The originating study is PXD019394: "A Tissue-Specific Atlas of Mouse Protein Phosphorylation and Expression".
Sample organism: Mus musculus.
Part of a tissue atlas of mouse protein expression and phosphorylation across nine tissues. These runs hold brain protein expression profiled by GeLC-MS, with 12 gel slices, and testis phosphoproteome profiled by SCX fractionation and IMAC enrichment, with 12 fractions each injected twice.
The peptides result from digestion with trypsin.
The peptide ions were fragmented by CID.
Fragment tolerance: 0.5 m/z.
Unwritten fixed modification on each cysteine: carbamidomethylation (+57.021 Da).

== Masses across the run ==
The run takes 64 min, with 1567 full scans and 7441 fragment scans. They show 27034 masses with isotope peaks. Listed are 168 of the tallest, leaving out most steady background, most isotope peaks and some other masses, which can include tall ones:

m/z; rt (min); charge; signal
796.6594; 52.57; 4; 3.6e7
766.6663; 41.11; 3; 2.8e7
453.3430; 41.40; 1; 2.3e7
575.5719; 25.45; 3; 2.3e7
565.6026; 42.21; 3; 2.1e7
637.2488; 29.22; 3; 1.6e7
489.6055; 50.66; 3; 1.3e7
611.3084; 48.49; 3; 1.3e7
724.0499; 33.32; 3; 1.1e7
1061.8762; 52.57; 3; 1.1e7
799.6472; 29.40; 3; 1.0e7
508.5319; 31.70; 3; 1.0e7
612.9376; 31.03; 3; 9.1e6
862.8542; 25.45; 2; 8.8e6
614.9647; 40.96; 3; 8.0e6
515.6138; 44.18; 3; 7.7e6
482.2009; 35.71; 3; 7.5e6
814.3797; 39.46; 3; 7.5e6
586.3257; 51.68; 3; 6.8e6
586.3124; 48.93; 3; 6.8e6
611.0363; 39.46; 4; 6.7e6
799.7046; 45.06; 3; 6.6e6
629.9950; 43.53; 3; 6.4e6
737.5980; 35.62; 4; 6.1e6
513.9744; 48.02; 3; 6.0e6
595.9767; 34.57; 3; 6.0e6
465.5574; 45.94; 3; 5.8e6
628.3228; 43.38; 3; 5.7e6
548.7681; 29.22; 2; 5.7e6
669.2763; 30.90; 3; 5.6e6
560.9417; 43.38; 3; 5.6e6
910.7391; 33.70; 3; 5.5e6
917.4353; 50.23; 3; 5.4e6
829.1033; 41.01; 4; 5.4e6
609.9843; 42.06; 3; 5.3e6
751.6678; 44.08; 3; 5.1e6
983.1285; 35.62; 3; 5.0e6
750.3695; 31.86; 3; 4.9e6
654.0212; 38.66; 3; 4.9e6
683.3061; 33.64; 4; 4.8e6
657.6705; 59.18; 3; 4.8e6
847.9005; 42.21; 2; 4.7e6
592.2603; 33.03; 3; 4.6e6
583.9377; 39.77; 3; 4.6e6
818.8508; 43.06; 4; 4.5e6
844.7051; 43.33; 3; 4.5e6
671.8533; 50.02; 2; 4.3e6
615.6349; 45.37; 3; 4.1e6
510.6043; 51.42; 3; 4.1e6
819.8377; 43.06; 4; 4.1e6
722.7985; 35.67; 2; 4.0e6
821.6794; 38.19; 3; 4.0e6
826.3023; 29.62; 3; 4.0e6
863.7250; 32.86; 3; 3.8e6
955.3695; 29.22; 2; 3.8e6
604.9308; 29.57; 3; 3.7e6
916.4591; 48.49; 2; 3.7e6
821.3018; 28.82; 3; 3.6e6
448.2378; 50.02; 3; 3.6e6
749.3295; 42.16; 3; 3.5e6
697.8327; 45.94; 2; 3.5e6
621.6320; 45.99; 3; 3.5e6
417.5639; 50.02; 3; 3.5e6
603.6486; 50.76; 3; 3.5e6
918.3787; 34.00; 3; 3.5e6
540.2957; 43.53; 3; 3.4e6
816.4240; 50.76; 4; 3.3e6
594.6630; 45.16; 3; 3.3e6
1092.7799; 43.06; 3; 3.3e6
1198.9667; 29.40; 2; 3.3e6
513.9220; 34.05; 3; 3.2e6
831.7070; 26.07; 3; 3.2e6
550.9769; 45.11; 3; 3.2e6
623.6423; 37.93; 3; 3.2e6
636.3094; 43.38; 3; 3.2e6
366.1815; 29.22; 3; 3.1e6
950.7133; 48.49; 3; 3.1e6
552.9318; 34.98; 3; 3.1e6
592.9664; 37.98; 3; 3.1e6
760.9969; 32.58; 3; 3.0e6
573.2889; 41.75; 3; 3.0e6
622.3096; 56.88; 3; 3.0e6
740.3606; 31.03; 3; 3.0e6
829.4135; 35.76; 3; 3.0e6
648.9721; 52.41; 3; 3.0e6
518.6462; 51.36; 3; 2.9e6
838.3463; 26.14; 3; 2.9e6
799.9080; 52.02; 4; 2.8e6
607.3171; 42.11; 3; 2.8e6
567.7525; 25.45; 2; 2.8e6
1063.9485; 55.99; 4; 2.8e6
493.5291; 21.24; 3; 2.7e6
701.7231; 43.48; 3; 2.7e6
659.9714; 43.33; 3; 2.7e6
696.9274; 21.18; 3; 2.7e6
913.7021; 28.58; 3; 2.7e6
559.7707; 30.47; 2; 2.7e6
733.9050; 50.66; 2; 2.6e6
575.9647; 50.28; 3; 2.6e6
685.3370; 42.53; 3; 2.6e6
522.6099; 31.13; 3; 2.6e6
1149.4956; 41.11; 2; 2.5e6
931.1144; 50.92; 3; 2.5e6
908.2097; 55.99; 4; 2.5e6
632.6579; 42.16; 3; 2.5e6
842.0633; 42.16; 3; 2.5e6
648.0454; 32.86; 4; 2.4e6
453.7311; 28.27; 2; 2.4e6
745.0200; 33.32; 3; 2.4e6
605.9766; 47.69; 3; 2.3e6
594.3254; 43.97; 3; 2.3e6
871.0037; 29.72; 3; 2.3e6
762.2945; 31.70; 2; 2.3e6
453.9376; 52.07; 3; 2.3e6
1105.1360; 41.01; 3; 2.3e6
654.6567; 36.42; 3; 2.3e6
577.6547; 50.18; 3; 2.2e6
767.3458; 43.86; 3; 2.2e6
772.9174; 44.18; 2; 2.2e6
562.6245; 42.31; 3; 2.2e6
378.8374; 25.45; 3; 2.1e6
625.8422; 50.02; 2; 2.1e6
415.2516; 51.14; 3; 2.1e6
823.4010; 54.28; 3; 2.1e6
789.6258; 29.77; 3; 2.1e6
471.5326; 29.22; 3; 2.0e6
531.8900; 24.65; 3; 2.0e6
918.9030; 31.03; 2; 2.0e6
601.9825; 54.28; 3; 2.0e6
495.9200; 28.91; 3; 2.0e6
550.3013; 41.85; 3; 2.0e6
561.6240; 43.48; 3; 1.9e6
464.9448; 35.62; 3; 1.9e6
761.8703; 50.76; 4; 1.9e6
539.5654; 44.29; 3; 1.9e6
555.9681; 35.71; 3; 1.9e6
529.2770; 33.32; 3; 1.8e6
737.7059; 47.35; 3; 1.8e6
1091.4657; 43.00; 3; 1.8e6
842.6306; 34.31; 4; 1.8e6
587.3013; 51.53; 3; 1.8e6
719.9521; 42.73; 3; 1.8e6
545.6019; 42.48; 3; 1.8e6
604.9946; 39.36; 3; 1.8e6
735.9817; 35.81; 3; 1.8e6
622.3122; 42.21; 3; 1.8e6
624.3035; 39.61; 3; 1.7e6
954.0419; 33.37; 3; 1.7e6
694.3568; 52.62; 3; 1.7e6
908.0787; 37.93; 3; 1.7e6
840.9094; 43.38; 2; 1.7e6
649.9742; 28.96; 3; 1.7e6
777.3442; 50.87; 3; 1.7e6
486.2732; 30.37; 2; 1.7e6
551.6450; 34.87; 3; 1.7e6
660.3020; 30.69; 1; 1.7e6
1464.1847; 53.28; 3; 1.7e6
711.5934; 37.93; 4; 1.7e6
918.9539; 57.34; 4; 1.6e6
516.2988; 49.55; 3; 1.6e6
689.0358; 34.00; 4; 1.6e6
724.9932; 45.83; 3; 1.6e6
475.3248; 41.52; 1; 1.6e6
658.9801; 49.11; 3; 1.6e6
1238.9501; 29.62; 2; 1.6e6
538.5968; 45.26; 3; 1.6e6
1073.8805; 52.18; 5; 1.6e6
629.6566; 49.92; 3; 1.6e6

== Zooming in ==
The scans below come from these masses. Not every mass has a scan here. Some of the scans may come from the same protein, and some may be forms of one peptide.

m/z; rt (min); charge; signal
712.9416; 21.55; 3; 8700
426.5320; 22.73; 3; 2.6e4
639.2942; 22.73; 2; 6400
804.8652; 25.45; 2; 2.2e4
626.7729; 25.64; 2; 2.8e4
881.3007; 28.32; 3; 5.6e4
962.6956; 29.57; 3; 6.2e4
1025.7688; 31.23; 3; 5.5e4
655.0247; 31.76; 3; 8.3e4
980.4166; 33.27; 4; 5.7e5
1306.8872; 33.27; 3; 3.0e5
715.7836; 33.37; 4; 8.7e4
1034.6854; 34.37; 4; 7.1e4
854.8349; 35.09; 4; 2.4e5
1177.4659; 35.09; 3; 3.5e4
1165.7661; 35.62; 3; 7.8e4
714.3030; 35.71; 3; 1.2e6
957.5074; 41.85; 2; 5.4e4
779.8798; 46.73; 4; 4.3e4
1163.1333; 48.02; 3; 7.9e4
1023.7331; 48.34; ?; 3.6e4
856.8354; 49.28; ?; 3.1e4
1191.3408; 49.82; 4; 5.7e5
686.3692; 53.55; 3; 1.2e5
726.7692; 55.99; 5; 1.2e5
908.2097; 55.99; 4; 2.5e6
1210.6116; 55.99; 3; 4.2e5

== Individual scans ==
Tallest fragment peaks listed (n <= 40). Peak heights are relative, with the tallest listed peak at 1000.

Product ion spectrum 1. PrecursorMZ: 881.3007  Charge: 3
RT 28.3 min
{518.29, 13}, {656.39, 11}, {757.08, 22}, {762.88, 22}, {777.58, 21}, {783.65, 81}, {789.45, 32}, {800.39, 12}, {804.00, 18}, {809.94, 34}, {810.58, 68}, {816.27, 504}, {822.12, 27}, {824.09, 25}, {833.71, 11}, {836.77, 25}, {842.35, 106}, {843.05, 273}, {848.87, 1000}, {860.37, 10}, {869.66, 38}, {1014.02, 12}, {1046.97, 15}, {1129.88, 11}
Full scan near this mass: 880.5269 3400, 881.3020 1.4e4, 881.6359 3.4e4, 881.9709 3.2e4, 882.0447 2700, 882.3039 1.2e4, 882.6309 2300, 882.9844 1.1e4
Assigned peaks:
mz,ion
518.29,b4-H3PO4
824.09,y15-H3PO4^2+
848.87,prec-H3PO4^3+
Rank 1: RES[Phospho]YS[Phospho]DHS[Phospho]ESGEDDS[Phospho]VRAPAK
Chance of being right: 15%
Other candidates: RES[Phospho]YS[Phospho]DHS[Phospho]ES[Phospho]GEDDSVRAPAK (confidence 15%); RES[Phospho]YS[Phospho]DHSES[Phospho]GEDDS[Phospho]VRAPAK (confidence 10%); RESY[Phospho]S[Phospho]DHS[Phospho]ESGEDDS[Phospho]VRAPAK (confidence 5%)
The site of the modification is ambiguous.

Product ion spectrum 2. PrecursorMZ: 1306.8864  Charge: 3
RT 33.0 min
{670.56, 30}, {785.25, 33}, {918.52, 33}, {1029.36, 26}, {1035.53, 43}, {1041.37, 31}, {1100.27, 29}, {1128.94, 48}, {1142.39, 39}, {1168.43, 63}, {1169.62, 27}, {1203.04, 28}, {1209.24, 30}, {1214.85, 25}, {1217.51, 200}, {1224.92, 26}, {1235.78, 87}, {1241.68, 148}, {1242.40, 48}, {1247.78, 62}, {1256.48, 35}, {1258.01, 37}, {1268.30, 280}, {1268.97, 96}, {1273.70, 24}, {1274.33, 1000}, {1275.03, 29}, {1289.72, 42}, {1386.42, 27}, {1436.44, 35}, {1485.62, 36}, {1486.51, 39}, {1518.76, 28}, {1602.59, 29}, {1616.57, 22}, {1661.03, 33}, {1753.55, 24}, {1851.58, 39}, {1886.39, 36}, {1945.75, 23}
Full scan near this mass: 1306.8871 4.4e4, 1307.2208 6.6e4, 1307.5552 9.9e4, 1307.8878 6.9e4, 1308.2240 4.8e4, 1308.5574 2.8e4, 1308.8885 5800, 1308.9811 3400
Assigned peaks:
mz,ion
785.25,b8
1029.36,y8
1041.37,b10
1100.27,y9
1142.39,b11
1168.43,y21-H3PO4^2+
1217.51,y21^2+
1224.92,y22-H3PO4^2+
1268.97,b24-H2O^2+
1274.33,prec-H3PO4^3+
1289.72,y23-H3PO4^2+
1485.62,b14
1486.51,b14 iso1
1518.76,y27-H3PO4^2+
Rank 1: GKQADVADQQTTELPAENGETENQS[Phospho]PAS[Phospho]EEEKEAK
Chance of being right: 60%
Other candidates: GKQADVADQQTTELPAENGET[Phospho]ENQS[Phospho]PASEEEKEAK (confidence 15%); GKQADVADQQTTELPAENGET[Phospho]ENQSPAS[Phospho]EEEKEAK (confidence 10%)
The site of the modification is ambiguous.

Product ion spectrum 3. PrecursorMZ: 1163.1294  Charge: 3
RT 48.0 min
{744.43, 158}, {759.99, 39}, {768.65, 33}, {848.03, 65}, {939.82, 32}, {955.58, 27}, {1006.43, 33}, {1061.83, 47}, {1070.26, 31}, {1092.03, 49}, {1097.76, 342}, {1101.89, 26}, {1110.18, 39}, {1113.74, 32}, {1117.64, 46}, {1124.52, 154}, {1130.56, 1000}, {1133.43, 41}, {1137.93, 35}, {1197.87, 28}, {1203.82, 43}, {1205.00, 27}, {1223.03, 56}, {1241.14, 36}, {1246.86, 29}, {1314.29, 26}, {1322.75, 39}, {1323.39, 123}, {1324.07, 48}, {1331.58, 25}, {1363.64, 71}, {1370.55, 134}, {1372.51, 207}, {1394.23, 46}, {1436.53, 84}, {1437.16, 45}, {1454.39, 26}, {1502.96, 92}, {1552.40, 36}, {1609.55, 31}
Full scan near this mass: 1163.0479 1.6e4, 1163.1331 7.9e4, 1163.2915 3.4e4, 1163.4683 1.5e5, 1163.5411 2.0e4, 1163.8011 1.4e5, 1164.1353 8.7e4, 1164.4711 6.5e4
Assigned peaks:
mz,ion
744.43,y6
939.82,b17^2+
955.58,b18-H3PO4^2+
1006.43,y8
1070.26,b20-H3PO4^2+
1130.56,prec-H3PO4^3+
1372.51,b24^2+ or b13-H2O
1502.96,b26^2+ or b27-H3PO4^2+
Rank 1: ARADEATAGGS[Phospho]RS[Phospho]EDEDEDDEDYVPYVPLR
Chance of being right: 55%
Other candidates: ARADEAT[Phospho]AGGSRS[Phospho]EDEDEDDEDYVPYVPLR (confidence 15%); ARADEAT[Phospho]AGGS[Phospho]RSEDEDEDDEDYVPYVPLR (confidence 15%)
The site of the modification is ambiguous.

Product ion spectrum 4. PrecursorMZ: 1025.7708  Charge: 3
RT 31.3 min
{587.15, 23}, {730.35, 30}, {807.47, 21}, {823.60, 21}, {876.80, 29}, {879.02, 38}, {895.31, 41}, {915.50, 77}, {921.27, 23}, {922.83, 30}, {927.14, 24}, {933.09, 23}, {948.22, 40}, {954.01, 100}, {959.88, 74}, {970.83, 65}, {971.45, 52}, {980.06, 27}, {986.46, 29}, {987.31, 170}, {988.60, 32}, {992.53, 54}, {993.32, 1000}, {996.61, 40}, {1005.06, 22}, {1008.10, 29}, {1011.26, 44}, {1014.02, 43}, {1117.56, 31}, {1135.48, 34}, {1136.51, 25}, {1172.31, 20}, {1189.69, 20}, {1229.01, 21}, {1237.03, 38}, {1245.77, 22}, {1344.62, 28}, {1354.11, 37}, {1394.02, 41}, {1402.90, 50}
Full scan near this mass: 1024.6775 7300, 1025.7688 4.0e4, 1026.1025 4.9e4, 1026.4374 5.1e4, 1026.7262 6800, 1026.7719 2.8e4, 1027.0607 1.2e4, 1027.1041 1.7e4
Assigned peaks:
mz,ion
730.35,y6
823.60,y14^2+
954.01,y24^3+
987.31,b17-NH3^2+ or b17-H2O^2+
993.32,prec-H3PO4^3+
1135.48,b10
1245.77,b22-H3PO4^2+
Rank 1: TDDSQEKTDDS[Phospho]QETQDSQKVELSEPR
Chance of being right: 50%
Other candidates: TDDSQEKTDDSQET[Phospho]QDSQKVELSEPR (confidence 15%); TDDSQEKTDDSQETQDS[Phospho]QKVELSEPR (confidence 10%); TDDSQEKT[Phospho]DDSQETQDSQKVELSEPR (confidence 5%)
The site of the modification is ambiguous.

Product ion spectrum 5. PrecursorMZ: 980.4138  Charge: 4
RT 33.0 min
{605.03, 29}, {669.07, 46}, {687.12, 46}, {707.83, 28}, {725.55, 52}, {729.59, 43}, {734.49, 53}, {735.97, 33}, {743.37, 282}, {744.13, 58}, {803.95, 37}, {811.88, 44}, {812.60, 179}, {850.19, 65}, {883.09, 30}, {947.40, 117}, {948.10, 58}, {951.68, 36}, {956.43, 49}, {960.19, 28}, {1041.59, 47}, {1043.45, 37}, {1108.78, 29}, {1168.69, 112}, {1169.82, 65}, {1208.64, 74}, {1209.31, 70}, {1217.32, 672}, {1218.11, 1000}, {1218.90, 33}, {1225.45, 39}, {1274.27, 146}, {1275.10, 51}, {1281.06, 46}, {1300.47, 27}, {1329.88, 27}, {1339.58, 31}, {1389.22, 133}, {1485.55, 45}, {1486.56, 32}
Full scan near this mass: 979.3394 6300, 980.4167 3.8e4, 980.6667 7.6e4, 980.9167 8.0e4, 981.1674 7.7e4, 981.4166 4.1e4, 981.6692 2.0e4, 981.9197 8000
Assigned peaks:
mz,ion
743.37,b14^2+
803.95,y13^2+
1041.59,b10
1168.69,y21-H3PO4^2+ or y20^2+
1217.32,y21^2+
1274.27,y22^2+
1389.22,y24^2+
1485.55,b14
1486.56,b14 iso1
Rank 1: GKQADVADQQTTELPAENGETENQS[Phospho]PAS[Phospho]EEEKEAK
Chance of being right: 45%
Other candidates: GKQADVADQQTTELPAENGET[Phospho]ENQS[Phospho]PASEEEKEAK (confidence 10%)
The site of the modification is ambiguous.

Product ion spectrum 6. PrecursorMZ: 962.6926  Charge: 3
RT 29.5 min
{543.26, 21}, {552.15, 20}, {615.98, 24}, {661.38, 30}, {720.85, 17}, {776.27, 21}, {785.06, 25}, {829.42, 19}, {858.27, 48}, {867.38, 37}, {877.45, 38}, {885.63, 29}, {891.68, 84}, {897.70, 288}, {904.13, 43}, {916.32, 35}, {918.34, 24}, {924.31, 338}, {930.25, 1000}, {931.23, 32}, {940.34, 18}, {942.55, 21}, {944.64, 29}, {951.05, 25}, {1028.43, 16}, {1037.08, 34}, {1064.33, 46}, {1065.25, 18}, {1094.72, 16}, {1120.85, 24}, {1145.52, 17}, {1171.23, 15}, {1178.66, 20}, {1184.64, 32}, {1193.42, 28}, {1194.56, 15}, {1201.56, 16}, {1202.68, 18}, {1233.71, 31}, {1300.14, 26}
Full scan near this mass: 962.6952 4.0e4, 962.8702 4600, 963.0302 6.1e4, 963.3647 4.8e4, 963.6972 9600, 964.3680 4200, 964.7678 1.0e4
Assigned peaks:
mz,ion
543.26,y4-NH3
615.98,y10-H3PO4^2+
661.38,y5
776.27,y6
858.27,y13^2+
918.34,b15-H2O^2+
930.25,prec-H3PO4^3+
942.55,b16-H3PO4^2+
1037.08,y16^2+
1064.33,b18-H3PO4^2+
1193.42,y19-H3PO4^2+
Rank 1: ASEDES[Phospho]DLEDEEEKS[Phospho]QEDTEQKR
Chance of being right: 55%
Other candidates: AS[Phospho]EDESDLEDEEEKS[Phospho]QEDTEQKR (confidence 45%)
The site of the modification is ambiguous.

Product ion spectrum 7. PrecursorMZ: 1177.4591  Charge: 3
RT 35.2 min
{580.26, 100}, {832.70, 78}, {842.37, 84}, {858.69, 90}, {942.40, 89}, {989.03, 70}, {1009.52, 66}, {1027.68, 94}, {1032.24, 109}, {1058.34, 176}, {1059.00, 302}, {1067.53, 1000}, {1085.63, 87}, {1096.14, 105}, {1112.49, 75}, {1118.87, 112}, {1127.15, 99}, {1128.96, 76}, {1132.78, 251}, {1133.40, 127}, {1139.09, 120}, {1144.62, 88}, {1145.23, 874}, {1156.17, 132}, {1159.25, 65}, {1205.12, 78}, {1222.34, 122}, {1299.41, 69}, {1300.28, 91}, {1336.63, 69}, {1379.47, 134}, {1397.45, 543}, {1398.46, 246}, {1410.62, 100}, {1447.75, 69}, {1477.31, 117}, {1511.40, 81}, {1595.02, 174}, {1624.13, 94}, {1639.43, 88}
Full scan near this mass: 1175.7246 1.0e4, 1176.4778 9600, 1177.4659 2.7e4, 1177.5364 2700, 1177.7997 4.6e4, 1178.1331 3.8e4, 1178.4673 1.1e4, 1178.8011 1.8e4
Assigned peaks:
mz,ion
942.40,y19^2+
1032.24,b18^2+
1067.53,b19^2+ or b29^3+
1139.09,b22-H3PO4^2+
1156.17,y10
1159.25,a9
1222.34,b23-H3PO4^2+
1299.41,y13-H3PO4
1300.28,y12
1379.47,y13-H2O
1397.45,y13
1398.46,y13 iso1
1595.02,b30-H3PO4^2+
Rank 1: KRS[Phospho]DCDSEEMEAESGTGLAPGSS[Phospho]PSQCSVSPK
Chance of being right: 15%
Other candidates: KRSDCDS[Phospho]EEMEAESGTGLAPGSS[Phospho]PSQCSVSPK (confidence 15%); KRSDCDSEEMEAES[Phospho]GTGLAPGSS[Phospho]PSQCSVSPK (confidence 10%); KRS[Phospho]DCDSEEMEAESGTGLAPGSSPSQCSVS[Phospho]PK (confidence 10%)
The site of the modification is ambiguous.

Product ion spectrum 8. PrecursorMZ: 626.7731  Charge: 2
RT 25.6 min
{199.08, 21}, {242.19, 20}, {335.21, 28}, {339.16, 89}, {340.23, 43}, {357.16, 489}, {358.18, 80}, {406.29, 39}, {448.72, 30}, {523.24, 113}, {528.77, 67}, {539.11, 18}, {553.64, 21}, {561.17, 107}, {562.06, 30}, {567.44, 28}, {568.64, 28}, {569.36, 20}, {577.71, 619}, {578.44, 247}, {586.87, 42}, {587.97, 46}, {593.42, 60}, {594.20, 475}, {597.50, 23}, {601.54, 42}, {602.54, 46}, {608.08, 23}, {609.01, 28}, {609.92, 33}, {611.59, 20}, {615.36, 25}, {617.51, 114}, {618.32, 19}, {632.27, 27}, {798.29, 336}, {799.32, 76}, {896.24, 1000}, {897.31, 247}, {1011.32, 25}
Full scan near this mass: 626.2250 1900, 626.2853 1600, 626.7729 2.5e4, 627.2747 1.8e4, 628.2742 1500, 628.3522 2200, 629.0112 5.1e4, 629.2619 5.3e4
Assigned peaks:
mz,ion
242.19,b2
335.21,y2
339.16,b3-H2O
357.16,b3
358.18,b3 iso1
406.29,y3
448.72,y7^2+
523.24,b5-H3PO4
577.71,prec-H3PO4^2+
615.36,y5-NH3
617.51,prec-H2O^2+
632.27,y5
798.29,y7-H3PO4
896.24,y7
897.31,y7 iso1
1011.32,y8
Rank 1: KLDPS[Phospho]PEACR
Chance of being right: 99%

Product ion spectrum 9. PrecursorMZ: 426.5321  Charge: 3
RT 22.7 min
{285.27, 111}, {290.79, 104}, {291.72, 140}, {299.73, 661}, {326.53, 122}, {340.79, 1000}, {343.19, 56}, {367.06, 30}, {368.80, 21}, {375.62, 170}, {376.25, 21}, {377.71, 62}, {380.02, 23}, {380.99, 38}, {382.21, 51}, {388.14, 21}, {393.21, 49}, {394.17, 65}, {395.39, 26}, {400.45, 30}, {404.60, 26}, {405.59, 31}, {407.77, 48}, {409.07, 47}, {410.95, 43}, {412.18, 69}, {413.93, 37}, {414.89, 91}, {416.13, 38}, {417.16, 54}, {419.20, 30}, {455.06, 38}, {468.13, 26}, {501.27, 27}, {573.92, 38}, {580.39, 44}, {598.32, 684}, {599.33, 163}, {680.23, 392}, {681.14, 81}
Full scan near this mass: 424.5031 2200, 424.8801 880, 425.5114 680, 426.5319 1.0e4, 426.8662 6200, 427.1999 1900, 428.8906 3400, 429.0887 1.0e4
Assigned peaks:
mz,ion
290.79,y6-H2O^2+
291.72,b5-H3PO4^2+
299.73,y6^2+
340.79,b5^2+
343.19,y3
375.62,b7-H3PO4^2+
419.20,b8-H3PO4^2+
455.06,b3
501.27,y5
573.92,y10^2+
598.32,y6
599.33,y6 iso1
680.23,b5
681.14,b5 iso1
Rank 1: MRS[Phospho]PQPASPAR
Chance of being right: 98%

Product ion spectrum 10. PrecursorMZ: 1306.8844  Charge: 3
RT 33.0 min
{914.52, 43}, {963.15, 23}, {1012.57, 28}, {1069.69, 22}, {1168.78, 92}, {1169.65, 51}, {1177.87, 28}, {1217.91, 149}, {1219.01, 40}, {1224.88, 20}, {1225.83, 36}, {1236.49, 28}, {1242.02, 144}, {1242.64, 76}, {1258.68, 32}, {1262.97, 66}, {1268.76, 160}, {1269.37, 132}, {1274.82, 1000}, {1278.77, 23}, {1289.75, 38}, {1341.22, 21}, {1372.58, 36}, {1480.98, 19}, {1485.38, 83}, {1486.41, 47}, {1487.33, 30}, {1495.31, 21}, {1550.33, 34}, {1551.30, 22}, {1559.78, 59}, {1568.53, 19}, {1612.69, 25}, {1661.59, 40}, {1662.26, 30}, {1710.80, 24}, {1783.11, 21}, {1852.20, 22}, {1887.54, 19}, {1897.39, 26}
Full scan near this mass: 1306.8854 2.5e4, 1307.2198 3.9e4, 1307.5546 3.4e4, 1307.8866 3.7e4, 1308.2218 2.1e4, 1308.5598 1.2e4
Assigned peaks:
mz,ion
963.15,y17-H3PO4^2+
1168.78,y21-H3PO4^2+ or y20^2+
1217.91,y21^2+
1269.37,b24-H2O^2+
1289.75,y23-H3PO4^2+
1372.58,b13
1485.38,b14
1486.41,b14 iso1
Rank 1: GKQADVADQQTTELPAENGETENQS[Phospho]PAS[Phospho]EEEKEAK
Chance of being right: 40%
Other candidates: GKQADVADQQTTELPAENGET[Phospho]ENQS[Phospho]PASEEEKEAK (confidence 15%)
The site of the modification is ambiguous.

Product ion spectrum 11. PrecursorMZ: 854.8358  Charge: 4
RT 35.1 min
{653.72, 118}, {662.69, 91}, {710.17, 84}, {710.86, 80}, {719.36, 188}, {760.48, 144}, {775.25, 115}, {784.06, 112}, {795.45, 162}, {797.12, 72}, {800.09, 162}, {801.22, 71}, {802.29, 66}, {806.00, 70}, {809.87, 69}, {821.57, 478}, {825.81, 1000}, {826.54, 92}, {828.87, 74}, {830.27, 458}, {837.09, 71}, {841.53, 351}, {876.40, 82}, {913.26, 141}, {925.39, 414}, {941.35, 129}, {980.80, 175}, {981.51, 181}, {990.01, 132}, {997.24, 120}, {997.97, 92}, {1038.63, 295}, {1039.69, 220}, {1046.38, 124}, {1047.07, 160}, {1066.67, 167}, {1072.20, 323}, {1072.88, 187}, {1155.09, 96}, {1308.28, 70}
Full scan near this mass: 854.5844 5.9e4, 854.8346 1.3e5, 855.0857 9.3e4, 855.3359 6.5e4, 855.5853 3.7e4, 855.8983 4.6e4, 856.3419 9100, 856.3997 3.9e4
Assigned peaks:
mz,ion
662.69,b12^2+
719.36,b13^2+ or b7-NH3
784.06,b14^2+
830.27,prec-H3PO4^4+
841.53,b15^2+
876.40,y15-H3PO4^2+
913.26,y23^3+
925.39,y15^2+
990.01,y16^2+
1038.63,y26^3+
1046.38,y17^2+
1066.67,y8
1072.20,y27^3+
Rank 1: SNTTCDGDKESEIEDVETDS[Phospho]GNS[Phospho]PEDLRR at M+1
Chance of being right: 45%
Other candidates: SNTTCDGDKESEIEDVET[Phospho]DSGNS[Phospho]PEDLRR at M+1 (confidence 35%); SNTTCDGDKESEIEDVET[Phospho]DS[Phospho]GNSPEDLRR at M+1 (confidence 5%)
The site of the modification is ambiguous.

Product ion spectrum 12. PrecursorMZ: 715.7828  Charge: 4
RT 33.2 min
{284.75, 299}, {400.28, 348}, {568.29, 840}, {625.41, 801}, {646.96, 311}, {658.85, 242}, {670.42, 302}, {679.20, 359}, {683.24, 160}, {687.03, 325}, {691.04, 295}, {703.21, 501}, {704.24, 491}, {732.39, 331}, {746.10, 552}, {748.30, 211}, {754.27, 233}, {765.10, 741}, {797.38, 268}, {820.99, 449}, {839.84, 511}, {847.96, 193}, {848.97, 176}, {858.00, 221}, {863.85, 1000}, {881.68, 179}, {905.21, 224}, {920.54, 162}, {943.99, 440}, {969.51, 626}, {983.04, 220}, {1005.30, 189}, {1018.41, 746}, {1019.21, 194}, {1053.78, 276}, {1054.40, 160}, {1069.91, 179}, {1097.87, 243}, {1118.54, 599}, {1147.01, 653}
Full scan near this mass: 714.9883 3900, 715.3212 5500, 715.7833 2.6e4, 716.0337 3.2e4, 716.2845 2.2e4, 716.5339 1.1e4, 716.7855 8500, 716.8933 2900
Assigned peaks:
mz,ion
284.75,y6^2+
400.28,y4
568.29,y6
625.41,y7
683.24,y14^2+
754.27,y8
797.38,b14-H2O^2+
905.21,b16-H3PO4^2+
969.51,b18-H3PO4^2+
983.04,b17^2+
1005.30,b19-H3PO4^2+
1018.41,b18^2+
1053.78,b19^2+
1097.87,b21-H3PO4^2+
1118.54,b20^2+
1147.01,b21^2+
Rank 1: LPAPAKPEQDS[Phospho]DS[Phospho]DS[Phospho]EGAAEGPAGAPR
Chance of being right: 75%

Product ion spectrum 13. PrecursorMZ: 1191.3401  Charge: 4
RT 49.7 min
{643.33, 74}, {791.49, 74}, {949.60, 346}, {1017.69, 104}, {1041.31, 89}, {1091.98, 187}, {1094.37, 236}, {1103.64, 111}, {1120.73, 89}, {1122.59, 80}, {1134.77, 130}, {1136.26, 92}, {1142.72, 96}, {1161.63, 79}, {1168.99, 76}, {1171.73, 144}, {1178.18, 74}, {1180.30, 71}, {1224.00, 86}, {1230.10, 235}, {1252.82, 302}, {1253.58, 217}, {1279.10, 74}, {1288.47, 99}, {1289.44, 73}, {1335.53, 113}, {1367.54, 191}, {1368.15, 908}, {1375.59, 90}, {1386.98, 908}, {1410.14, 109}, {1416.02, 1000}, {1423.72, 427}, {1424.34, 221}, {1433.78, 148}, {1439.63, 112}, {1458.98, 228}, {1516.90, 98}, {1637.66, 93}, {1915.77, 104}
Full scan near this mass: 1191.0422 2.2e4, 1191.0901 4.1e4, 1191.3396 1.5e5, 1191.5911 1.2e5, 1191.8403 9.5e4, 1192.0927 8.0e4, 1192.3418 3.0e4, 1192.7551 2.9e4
Assigned peaks: -
Rank 1: unidentified

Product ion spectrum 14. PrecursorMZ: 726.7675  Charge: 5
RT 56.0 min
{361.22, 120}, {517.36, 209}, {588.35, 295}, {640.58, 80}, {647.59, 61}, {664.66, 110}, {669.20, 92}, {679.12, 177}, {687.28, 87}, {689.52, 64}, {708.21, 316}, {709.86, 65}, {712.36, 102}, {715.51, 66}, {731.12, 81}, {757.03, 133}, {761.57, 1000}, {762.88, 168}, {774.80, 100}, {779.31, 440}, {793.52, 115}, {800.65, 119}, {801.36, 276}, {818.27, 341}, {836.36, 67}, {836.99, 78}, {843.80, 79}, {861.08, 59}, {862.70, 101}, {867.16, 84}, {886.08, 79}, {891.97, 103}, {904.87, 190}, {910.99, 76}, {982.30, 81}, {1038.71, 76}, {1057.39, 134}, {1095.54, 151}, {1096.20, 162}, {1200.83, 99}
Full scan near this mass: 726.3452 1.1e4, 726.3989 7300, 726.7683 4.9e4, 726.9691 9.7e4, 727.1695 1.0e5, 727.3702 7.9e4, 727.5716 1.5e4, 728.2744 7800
Assigned peaks:
mz,ion
361.22,y3
517.36,y5
588.35,y6
669.20,b7
687.28,y7
774.80,y23^3+
801.36,y8
862.70,b24^3+
891.97,b25^3+
910.99,b26^3+
1038.71,b30^3+
1095.54,b21^2+
1200.83,b23^2+
Rank 1: LGVNPTSCHGWVLGEHGDSSVPIWSGVNVAGVTLK
Chance of being right: 90%

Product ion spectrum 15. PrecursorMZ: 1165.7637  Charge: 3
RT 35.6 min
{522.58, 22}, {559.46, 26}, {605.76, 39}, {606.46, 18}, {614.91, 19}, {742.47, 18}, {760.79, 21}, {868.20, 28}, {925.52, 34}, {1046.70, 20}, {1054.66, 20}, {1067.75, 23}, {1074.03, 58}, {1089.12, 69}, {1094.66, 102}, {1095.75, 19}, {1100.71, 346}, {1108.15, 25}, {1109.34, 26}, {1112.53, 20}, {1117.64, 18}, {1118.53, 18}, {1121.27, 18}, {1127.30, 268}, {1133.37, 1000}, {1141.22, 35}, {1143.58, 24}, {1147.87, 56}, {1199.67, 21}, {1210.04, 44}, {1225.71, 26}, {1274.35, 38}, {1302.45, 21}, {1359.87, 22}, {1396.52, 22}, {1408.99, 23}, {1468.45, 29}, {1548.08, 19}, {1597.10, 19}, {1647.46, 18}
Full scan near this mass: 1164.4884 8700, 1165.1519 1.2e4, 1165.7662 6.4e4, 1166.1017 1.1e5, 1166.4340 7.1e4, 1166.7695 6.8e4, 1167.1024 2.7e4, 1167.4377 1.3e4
Assigned peaks:
mz,ion
559.46,y4
868.20,y14^2+
925.52,y15^2+
1054.66,b19-H3PO4^2+
1094.66,b19-H2O^2+
1133.37,prec-H3PO4^3+
1210.04,y20-H3PO4^2+
1274.35,y21-H3PO4^2+
1408.99,y23^2+
Rank 1: SNTTCDGDKES[Phospho]EIEDVETDS[Phospho]GNS[Phospho]PEDLRR
Chance of being right: 45%
Other candidates: SNTTCDGDKES[Phospho]EIEDVET[Phospho]DSGNS[Phospho]PEDLRR (confidence 25%); SNTTCDGDKES[Phospho]EIEDVET[Phospho]DS[Phospho]GNSPEDLRR (confidence 15%)
The site of the modification is ambiguous.

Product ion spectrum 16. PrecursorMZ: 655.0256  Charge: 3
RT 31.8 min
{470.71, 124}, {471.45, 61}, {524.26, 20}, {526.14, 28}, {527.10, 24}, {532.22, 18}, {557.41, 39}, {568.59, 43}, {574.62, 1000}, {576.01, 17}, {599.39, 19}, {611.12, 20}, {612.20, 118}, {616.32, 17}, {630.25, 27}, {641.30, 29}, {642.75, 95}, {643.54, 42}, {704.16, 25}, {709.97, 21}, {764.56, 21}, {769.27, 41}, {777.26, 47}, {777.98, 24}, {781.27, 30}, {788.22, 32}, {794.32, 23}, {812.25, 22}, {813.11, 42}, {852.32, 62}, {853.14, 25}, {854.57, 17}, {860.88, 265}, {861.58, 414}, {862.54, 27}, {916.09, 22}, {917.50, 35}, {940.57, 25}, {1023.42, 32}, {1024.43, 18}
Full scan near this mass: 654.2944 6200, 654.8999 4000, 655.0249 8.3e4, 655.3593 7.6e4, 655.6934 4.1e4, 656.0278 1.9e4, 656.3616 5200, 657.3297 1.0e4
Assigned peaks:
mz,ion
470.71,y9^2+
574.62,y16^3+
612.20,y17^3+
641.30,y6-NH3
860.88,y16^2+
917.50,y17^2+
940.57,y9
1023.42,b9
1024.43,b9 iso1
Rank 1: [Acetyl]-SLPANQIKEPGKQSQPAK
Chance of being right: 85%

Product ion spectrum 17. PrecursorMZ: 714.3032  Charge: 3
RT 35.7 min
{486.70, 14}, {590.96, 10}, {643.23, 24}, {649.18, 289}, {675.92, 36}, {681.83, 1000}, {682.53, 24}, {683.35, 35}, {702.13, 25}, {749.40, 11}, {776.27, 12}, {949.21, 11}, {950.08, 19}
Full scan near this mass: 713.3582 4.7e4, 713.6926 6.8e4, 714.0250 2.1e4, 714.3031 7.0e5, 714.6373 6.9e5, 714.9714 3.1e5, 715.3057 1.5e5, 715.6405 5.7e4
Assigned peaks:
mz,ion
681.83,prec-H3PO4^3+
683.35,y12^2+
Rank 1: REVLYDS[Phospho]EGLS[Phospho]ADERGGK
Chance of being right: 55%

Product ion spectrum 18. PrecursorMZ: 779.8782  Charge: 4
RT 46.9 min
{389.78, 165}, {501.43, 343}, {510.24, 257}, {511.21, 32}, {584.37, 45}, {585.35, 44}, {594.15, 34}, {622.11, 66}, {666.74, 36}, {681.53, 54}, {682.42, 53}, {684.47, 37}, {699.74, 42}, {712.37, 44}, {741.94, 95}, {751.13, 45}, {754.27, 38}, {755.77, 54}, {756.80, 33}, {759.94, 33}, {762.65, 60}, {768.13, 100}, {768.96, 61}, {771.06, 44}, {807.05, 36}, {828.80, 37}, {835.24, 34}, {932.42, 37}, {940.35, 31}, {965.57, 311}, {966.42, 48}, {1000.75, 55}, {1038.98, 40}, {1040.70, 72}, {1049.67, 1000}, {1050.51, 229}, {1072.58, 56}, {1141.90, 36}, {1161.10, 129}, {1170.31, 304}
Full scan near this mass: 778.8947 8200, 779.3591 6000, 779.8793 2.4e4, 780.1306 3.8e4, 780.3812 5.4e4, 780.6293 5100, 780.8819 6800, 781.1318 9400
Assigned peaks:
mz,ion
389.78,y8^2+
510.24,y11^2+
584.37,y6
681.53,y7
965.57,b17^2+
1000.75,b19-H3PO4^2+
1049.67,b19^2+
1072.58,y12-H2O
1161.10,b22-H2O^2+
1170.31,b22^2+
Rank 1: LRSFS[Phospho]MQDLTTIRGDGAPAPSGPPPPGTGR
Chance of being right: 35%
Other candidates: LRS[Phospho]FSMQDLTTIRGDGAPAPSGPPPPGTGR (confidence 30%); LRSFSMQDLT[Phospho]TIRGDGAPAPSGPPPPGTGR (confidence 15%); LRSFSMQDLTT[Phospho]IRGDGAPAPSGPPPPGTGR (confidence 10%)
The site of the modification is ambiguous.

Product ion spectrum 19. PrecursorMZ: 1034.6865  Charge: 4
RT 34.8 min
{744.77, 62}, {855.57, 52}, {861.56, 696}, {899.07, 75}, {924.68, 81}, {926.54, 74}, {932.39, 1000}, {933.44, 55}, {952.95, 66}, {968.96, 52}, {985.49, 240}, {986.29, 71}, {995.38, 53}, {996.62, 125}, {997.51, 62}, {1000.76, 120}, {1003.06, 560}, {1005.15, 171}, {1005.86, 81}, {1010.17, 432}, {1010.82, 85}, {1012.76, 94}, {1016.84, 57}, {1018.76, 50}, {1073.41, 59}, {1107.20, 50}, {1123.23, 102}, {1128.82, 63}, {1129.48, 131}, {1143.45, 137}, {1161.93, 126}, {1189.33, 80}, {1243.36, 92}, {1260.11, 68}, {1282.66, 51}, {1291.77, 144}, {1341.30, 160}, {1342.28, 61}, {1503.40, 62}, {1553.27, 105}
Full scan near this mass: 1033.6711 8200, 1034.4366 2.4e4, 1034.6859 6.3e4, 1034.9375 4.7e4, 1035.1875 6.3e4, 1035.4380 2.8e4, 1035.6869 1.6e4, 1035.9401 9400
Assigned peaks:
mz,ion
861.56,y24^3+
932.39,y26^3+
1003.06,y28^3+
1010.17,prec-H3PO4^4+
1123.23,y31-H2O^3+
1129.48,b9 or y31^3+
1243.36,b11-H3PO4 or y23^2+
1282.66,y24-H2O^2+
1291.77,y24^2+
1341.30,b11
1342.28,b11 iso1
1553.27,b13
Rank 1: VEDKT[Phospho]PS[Phospho]PDPDPDPTVNSDGDHGDLAPCKVEENTAQK at M+1
Chance of being right: 60%
Other candidates: VEDKT[Phospho]PS[Phospho]PDPDPDPTVNSDGDHGDLAPCKVEEN[Deamidated]TAQK (confidence 15%)
The 1 Da shift has two readings: isotope or deamidation.

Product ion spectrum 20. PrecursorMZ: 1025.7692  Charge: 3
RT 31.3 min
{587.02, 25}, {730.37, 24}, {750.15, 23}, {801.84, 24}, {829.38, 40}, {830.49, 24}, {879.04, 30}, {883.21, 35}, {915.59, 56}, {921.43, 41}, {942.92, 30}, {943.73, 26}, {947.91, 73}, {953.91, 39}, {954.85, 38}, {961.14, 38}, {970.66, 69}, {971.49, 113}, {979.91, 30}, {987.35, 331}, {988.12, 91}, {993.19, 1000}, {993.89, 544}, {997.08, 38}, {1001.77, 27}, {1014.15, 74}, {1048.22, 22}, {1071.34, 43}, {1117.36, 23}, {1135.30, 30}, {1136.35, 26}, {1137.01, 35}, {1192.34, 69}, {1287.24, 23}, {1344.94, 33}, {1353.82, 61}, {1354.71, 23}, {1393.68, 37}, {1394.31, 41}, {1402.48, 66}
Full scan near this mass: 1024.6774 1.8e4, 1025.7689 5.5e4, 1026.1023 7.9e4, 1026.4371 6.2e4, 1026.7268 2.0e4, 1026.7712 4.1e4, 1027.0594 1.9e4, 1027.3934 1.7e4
Assigned peaks:
mz,ion
730.37,y6
829.38,y7
830.49,y7 iso1
993.19,prec-H3PO4^3+
1117.36,b10-H2O
1135.30,b10
1136.35,b10 iso1
1353.82,b24-H3PO4^2+
Rank 1: TDDSQEKTDDS[Phospho]QETQDSQKVELSEPR
Chance of being right: 35%
Other candidates: TDDSQEKTDDSQET[Phospho]QDSQKVELSEPR (confidence 20%); TDDSQEKTDDSQETQDS[Phospho]QKVELSEPR (confidence 15%); TDDS[Phospho]QEKTDDSQETQDSQKVELSEPR (confidence 5%)
The site of the modification is ambiguous.

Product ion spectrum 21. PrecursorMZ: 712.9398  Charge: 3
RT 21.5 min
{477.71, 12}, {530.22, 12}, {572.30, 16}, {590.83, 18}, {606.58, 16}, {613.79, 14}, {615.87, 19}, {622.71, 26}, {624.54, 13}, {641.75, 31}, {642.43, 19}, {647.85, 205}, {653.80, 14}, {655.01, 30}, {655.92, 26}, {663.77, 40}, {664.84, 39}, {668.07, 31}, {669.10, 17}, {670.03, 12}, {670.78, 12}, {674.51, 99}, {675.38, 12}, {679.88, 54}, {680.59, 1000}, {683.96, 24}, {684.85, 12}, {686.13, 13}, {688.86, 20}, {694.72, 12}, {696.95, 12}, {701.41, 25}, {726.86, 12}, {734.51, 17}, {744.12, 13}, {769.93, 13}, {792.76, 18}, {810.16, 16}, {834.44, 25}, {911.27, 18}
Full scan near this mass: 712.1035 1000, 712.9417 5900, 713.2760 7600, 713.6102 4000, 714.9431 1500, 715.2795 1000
Assigned peaks:
mz,ion
655.01,b12-H3PO4^2+
668.07,b6
669.10,b6 iso1
680.59,prec-H3PO4^3+
683.96,b13-H3PO4^2+
834.44,b16-H3PO4^2+
Rank 1: GGRDS[Phospho]DQDS[Phospho]AEEGTAEKPK
Chance of being right: 80%
Other candidates: GGRDS[Phospho]DQDSAEEGT[Phospho]AEKPK (confidence 15%)
The site of the modification is ambiguous.

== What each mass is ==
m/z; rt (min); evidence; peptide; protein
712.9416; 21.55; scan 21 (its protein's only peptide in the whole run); GGRDS[Phospho]DQDS[Phospho]AEEGTAEKPK (site uncertain); Fbxl3 (rests on one peptide)
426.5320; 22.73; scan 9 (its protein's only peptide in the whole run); MRS[Phospho]PQPASPAR; Synpo (or a close relative) (rests on one peptide)
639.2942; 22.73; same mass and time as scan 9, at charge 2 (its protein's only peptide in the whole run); MRS[Phospho]PQPASPAR; Synpo (or a close relative) (rests on one peptide)
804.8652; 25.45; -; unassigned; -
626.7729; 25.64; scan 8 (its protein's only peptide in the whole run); KLDPS[Phospho]PEACR; Ssh2 (rests on one peptide)
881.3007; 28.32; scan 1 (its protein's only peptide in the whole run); RES[Phospho]YS[Phospho]DHS[Phospho]ESGEDDS[Phospho]VRAPAK (only a guess); Ptpn13, if the peptide is right (rests on one peptide)
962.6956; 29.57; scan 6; ASEDES[Phospho]DLEDEEEKS[Phospho]QEDTEQKR (site uncertain); Mcm3
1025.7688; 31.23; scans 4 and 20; TDDSQEKTDDS[Phospho]QETQDSQKVELSEPR (only a guess); Mcm3, if the peptide is right
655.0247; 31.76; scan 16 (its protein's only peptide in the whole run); [Acetyl]-SLPANQIKEPGKQSQPAK; Kctd14 (rests on one peptide)
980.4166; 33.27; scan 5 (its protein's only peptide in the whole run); GKQADVADQQTTELPAENGETENQS[Phospho]PAS[Phospho]EEEKEAK (only a guess); Hmgn1, if the peptide is right (rests on one peptide)
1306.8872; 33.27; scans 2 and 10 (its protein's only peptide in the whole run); GKQADVADQQTTELPAENGETENQS[Phospho]PAS[Phospho]EEEKEAK (site uncertain); Hmgn1 (rests on one peptide)
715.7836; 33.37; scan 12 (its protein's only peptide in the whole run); LPAPAKPEQDS[Phospho]DS[Phospho]DS[Phospho]EGAAEGPAGAPR (uncertain); Nfatc2ip, if the peptide is right (rests on one peptide)
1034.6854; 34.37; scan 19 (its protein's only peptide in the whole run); VEDKT[Phospho]PS[Phospho]PDPDPDPTVNSDGDHGDLAPCKVEENTAQK at M+1 (uncertain); Tulp2, if the peptide is right (rests on one peptide)
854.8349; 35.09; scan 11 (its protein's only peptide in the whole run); SNTTCDGDKESEIEDVETDS[Phospho]GNS[Phospho]PEDLRR at M+1 (site uncertain); Mier3 (rests on one peptide)
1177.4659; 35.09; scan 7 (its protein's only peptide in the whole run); KRS[Phospho]DCDSEEMEAESGTGLAPGSS[Phospho]PSQCSVSPK (only a guess); Aptx, if the peptide is right (rests on one peptide)
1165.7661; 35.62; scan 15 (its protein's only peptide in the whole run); SNTTCDGDKES[Phospho]EIEDVETDS[Phospho]GNS[Phospho]PEDLRR (site uncertain); Mier3 (rests on one peptide)
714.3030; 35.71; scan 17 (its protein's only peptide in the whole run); REVLYDS[Phospho]EGLS[Phospho]ADERGGK (uncertain); Scaf1, if the peptide is right (rests on one peptide)
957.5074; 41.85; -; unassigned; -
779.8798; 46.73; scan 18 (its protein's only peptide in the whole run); LRSFS[Phospho]MQDLTTIRGDGAPAPSGPPPPGTGR (site uncertain); Reep1 (rests on one peptide)
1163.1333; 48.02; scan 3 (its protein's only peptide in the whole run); ARADEATAGGS[Phospho]RS[Phospho]EDEDEDDEDYVPYVPLR (site uncertain); Ddx41 (rests on one peptide)
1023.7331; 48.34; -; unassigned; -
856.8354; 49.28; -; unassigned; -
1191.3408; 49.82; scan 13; unassigned; -
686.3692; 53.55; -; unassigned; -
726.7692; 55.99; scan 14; LGVNPTSCHGWVLGEHGDSSVPIWSGVNVAGVTLK; Ldhc
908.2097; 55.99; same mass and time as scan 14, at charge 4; LGVNPTSCHGWVLGEHGDSSVPIWSGVNVAGVTLK; Ldhc
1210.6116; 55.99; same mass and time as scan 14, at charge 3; LGVNPTSCHGWVLGEHGDSSVPIWSGVNVAGVTLK; Ldhc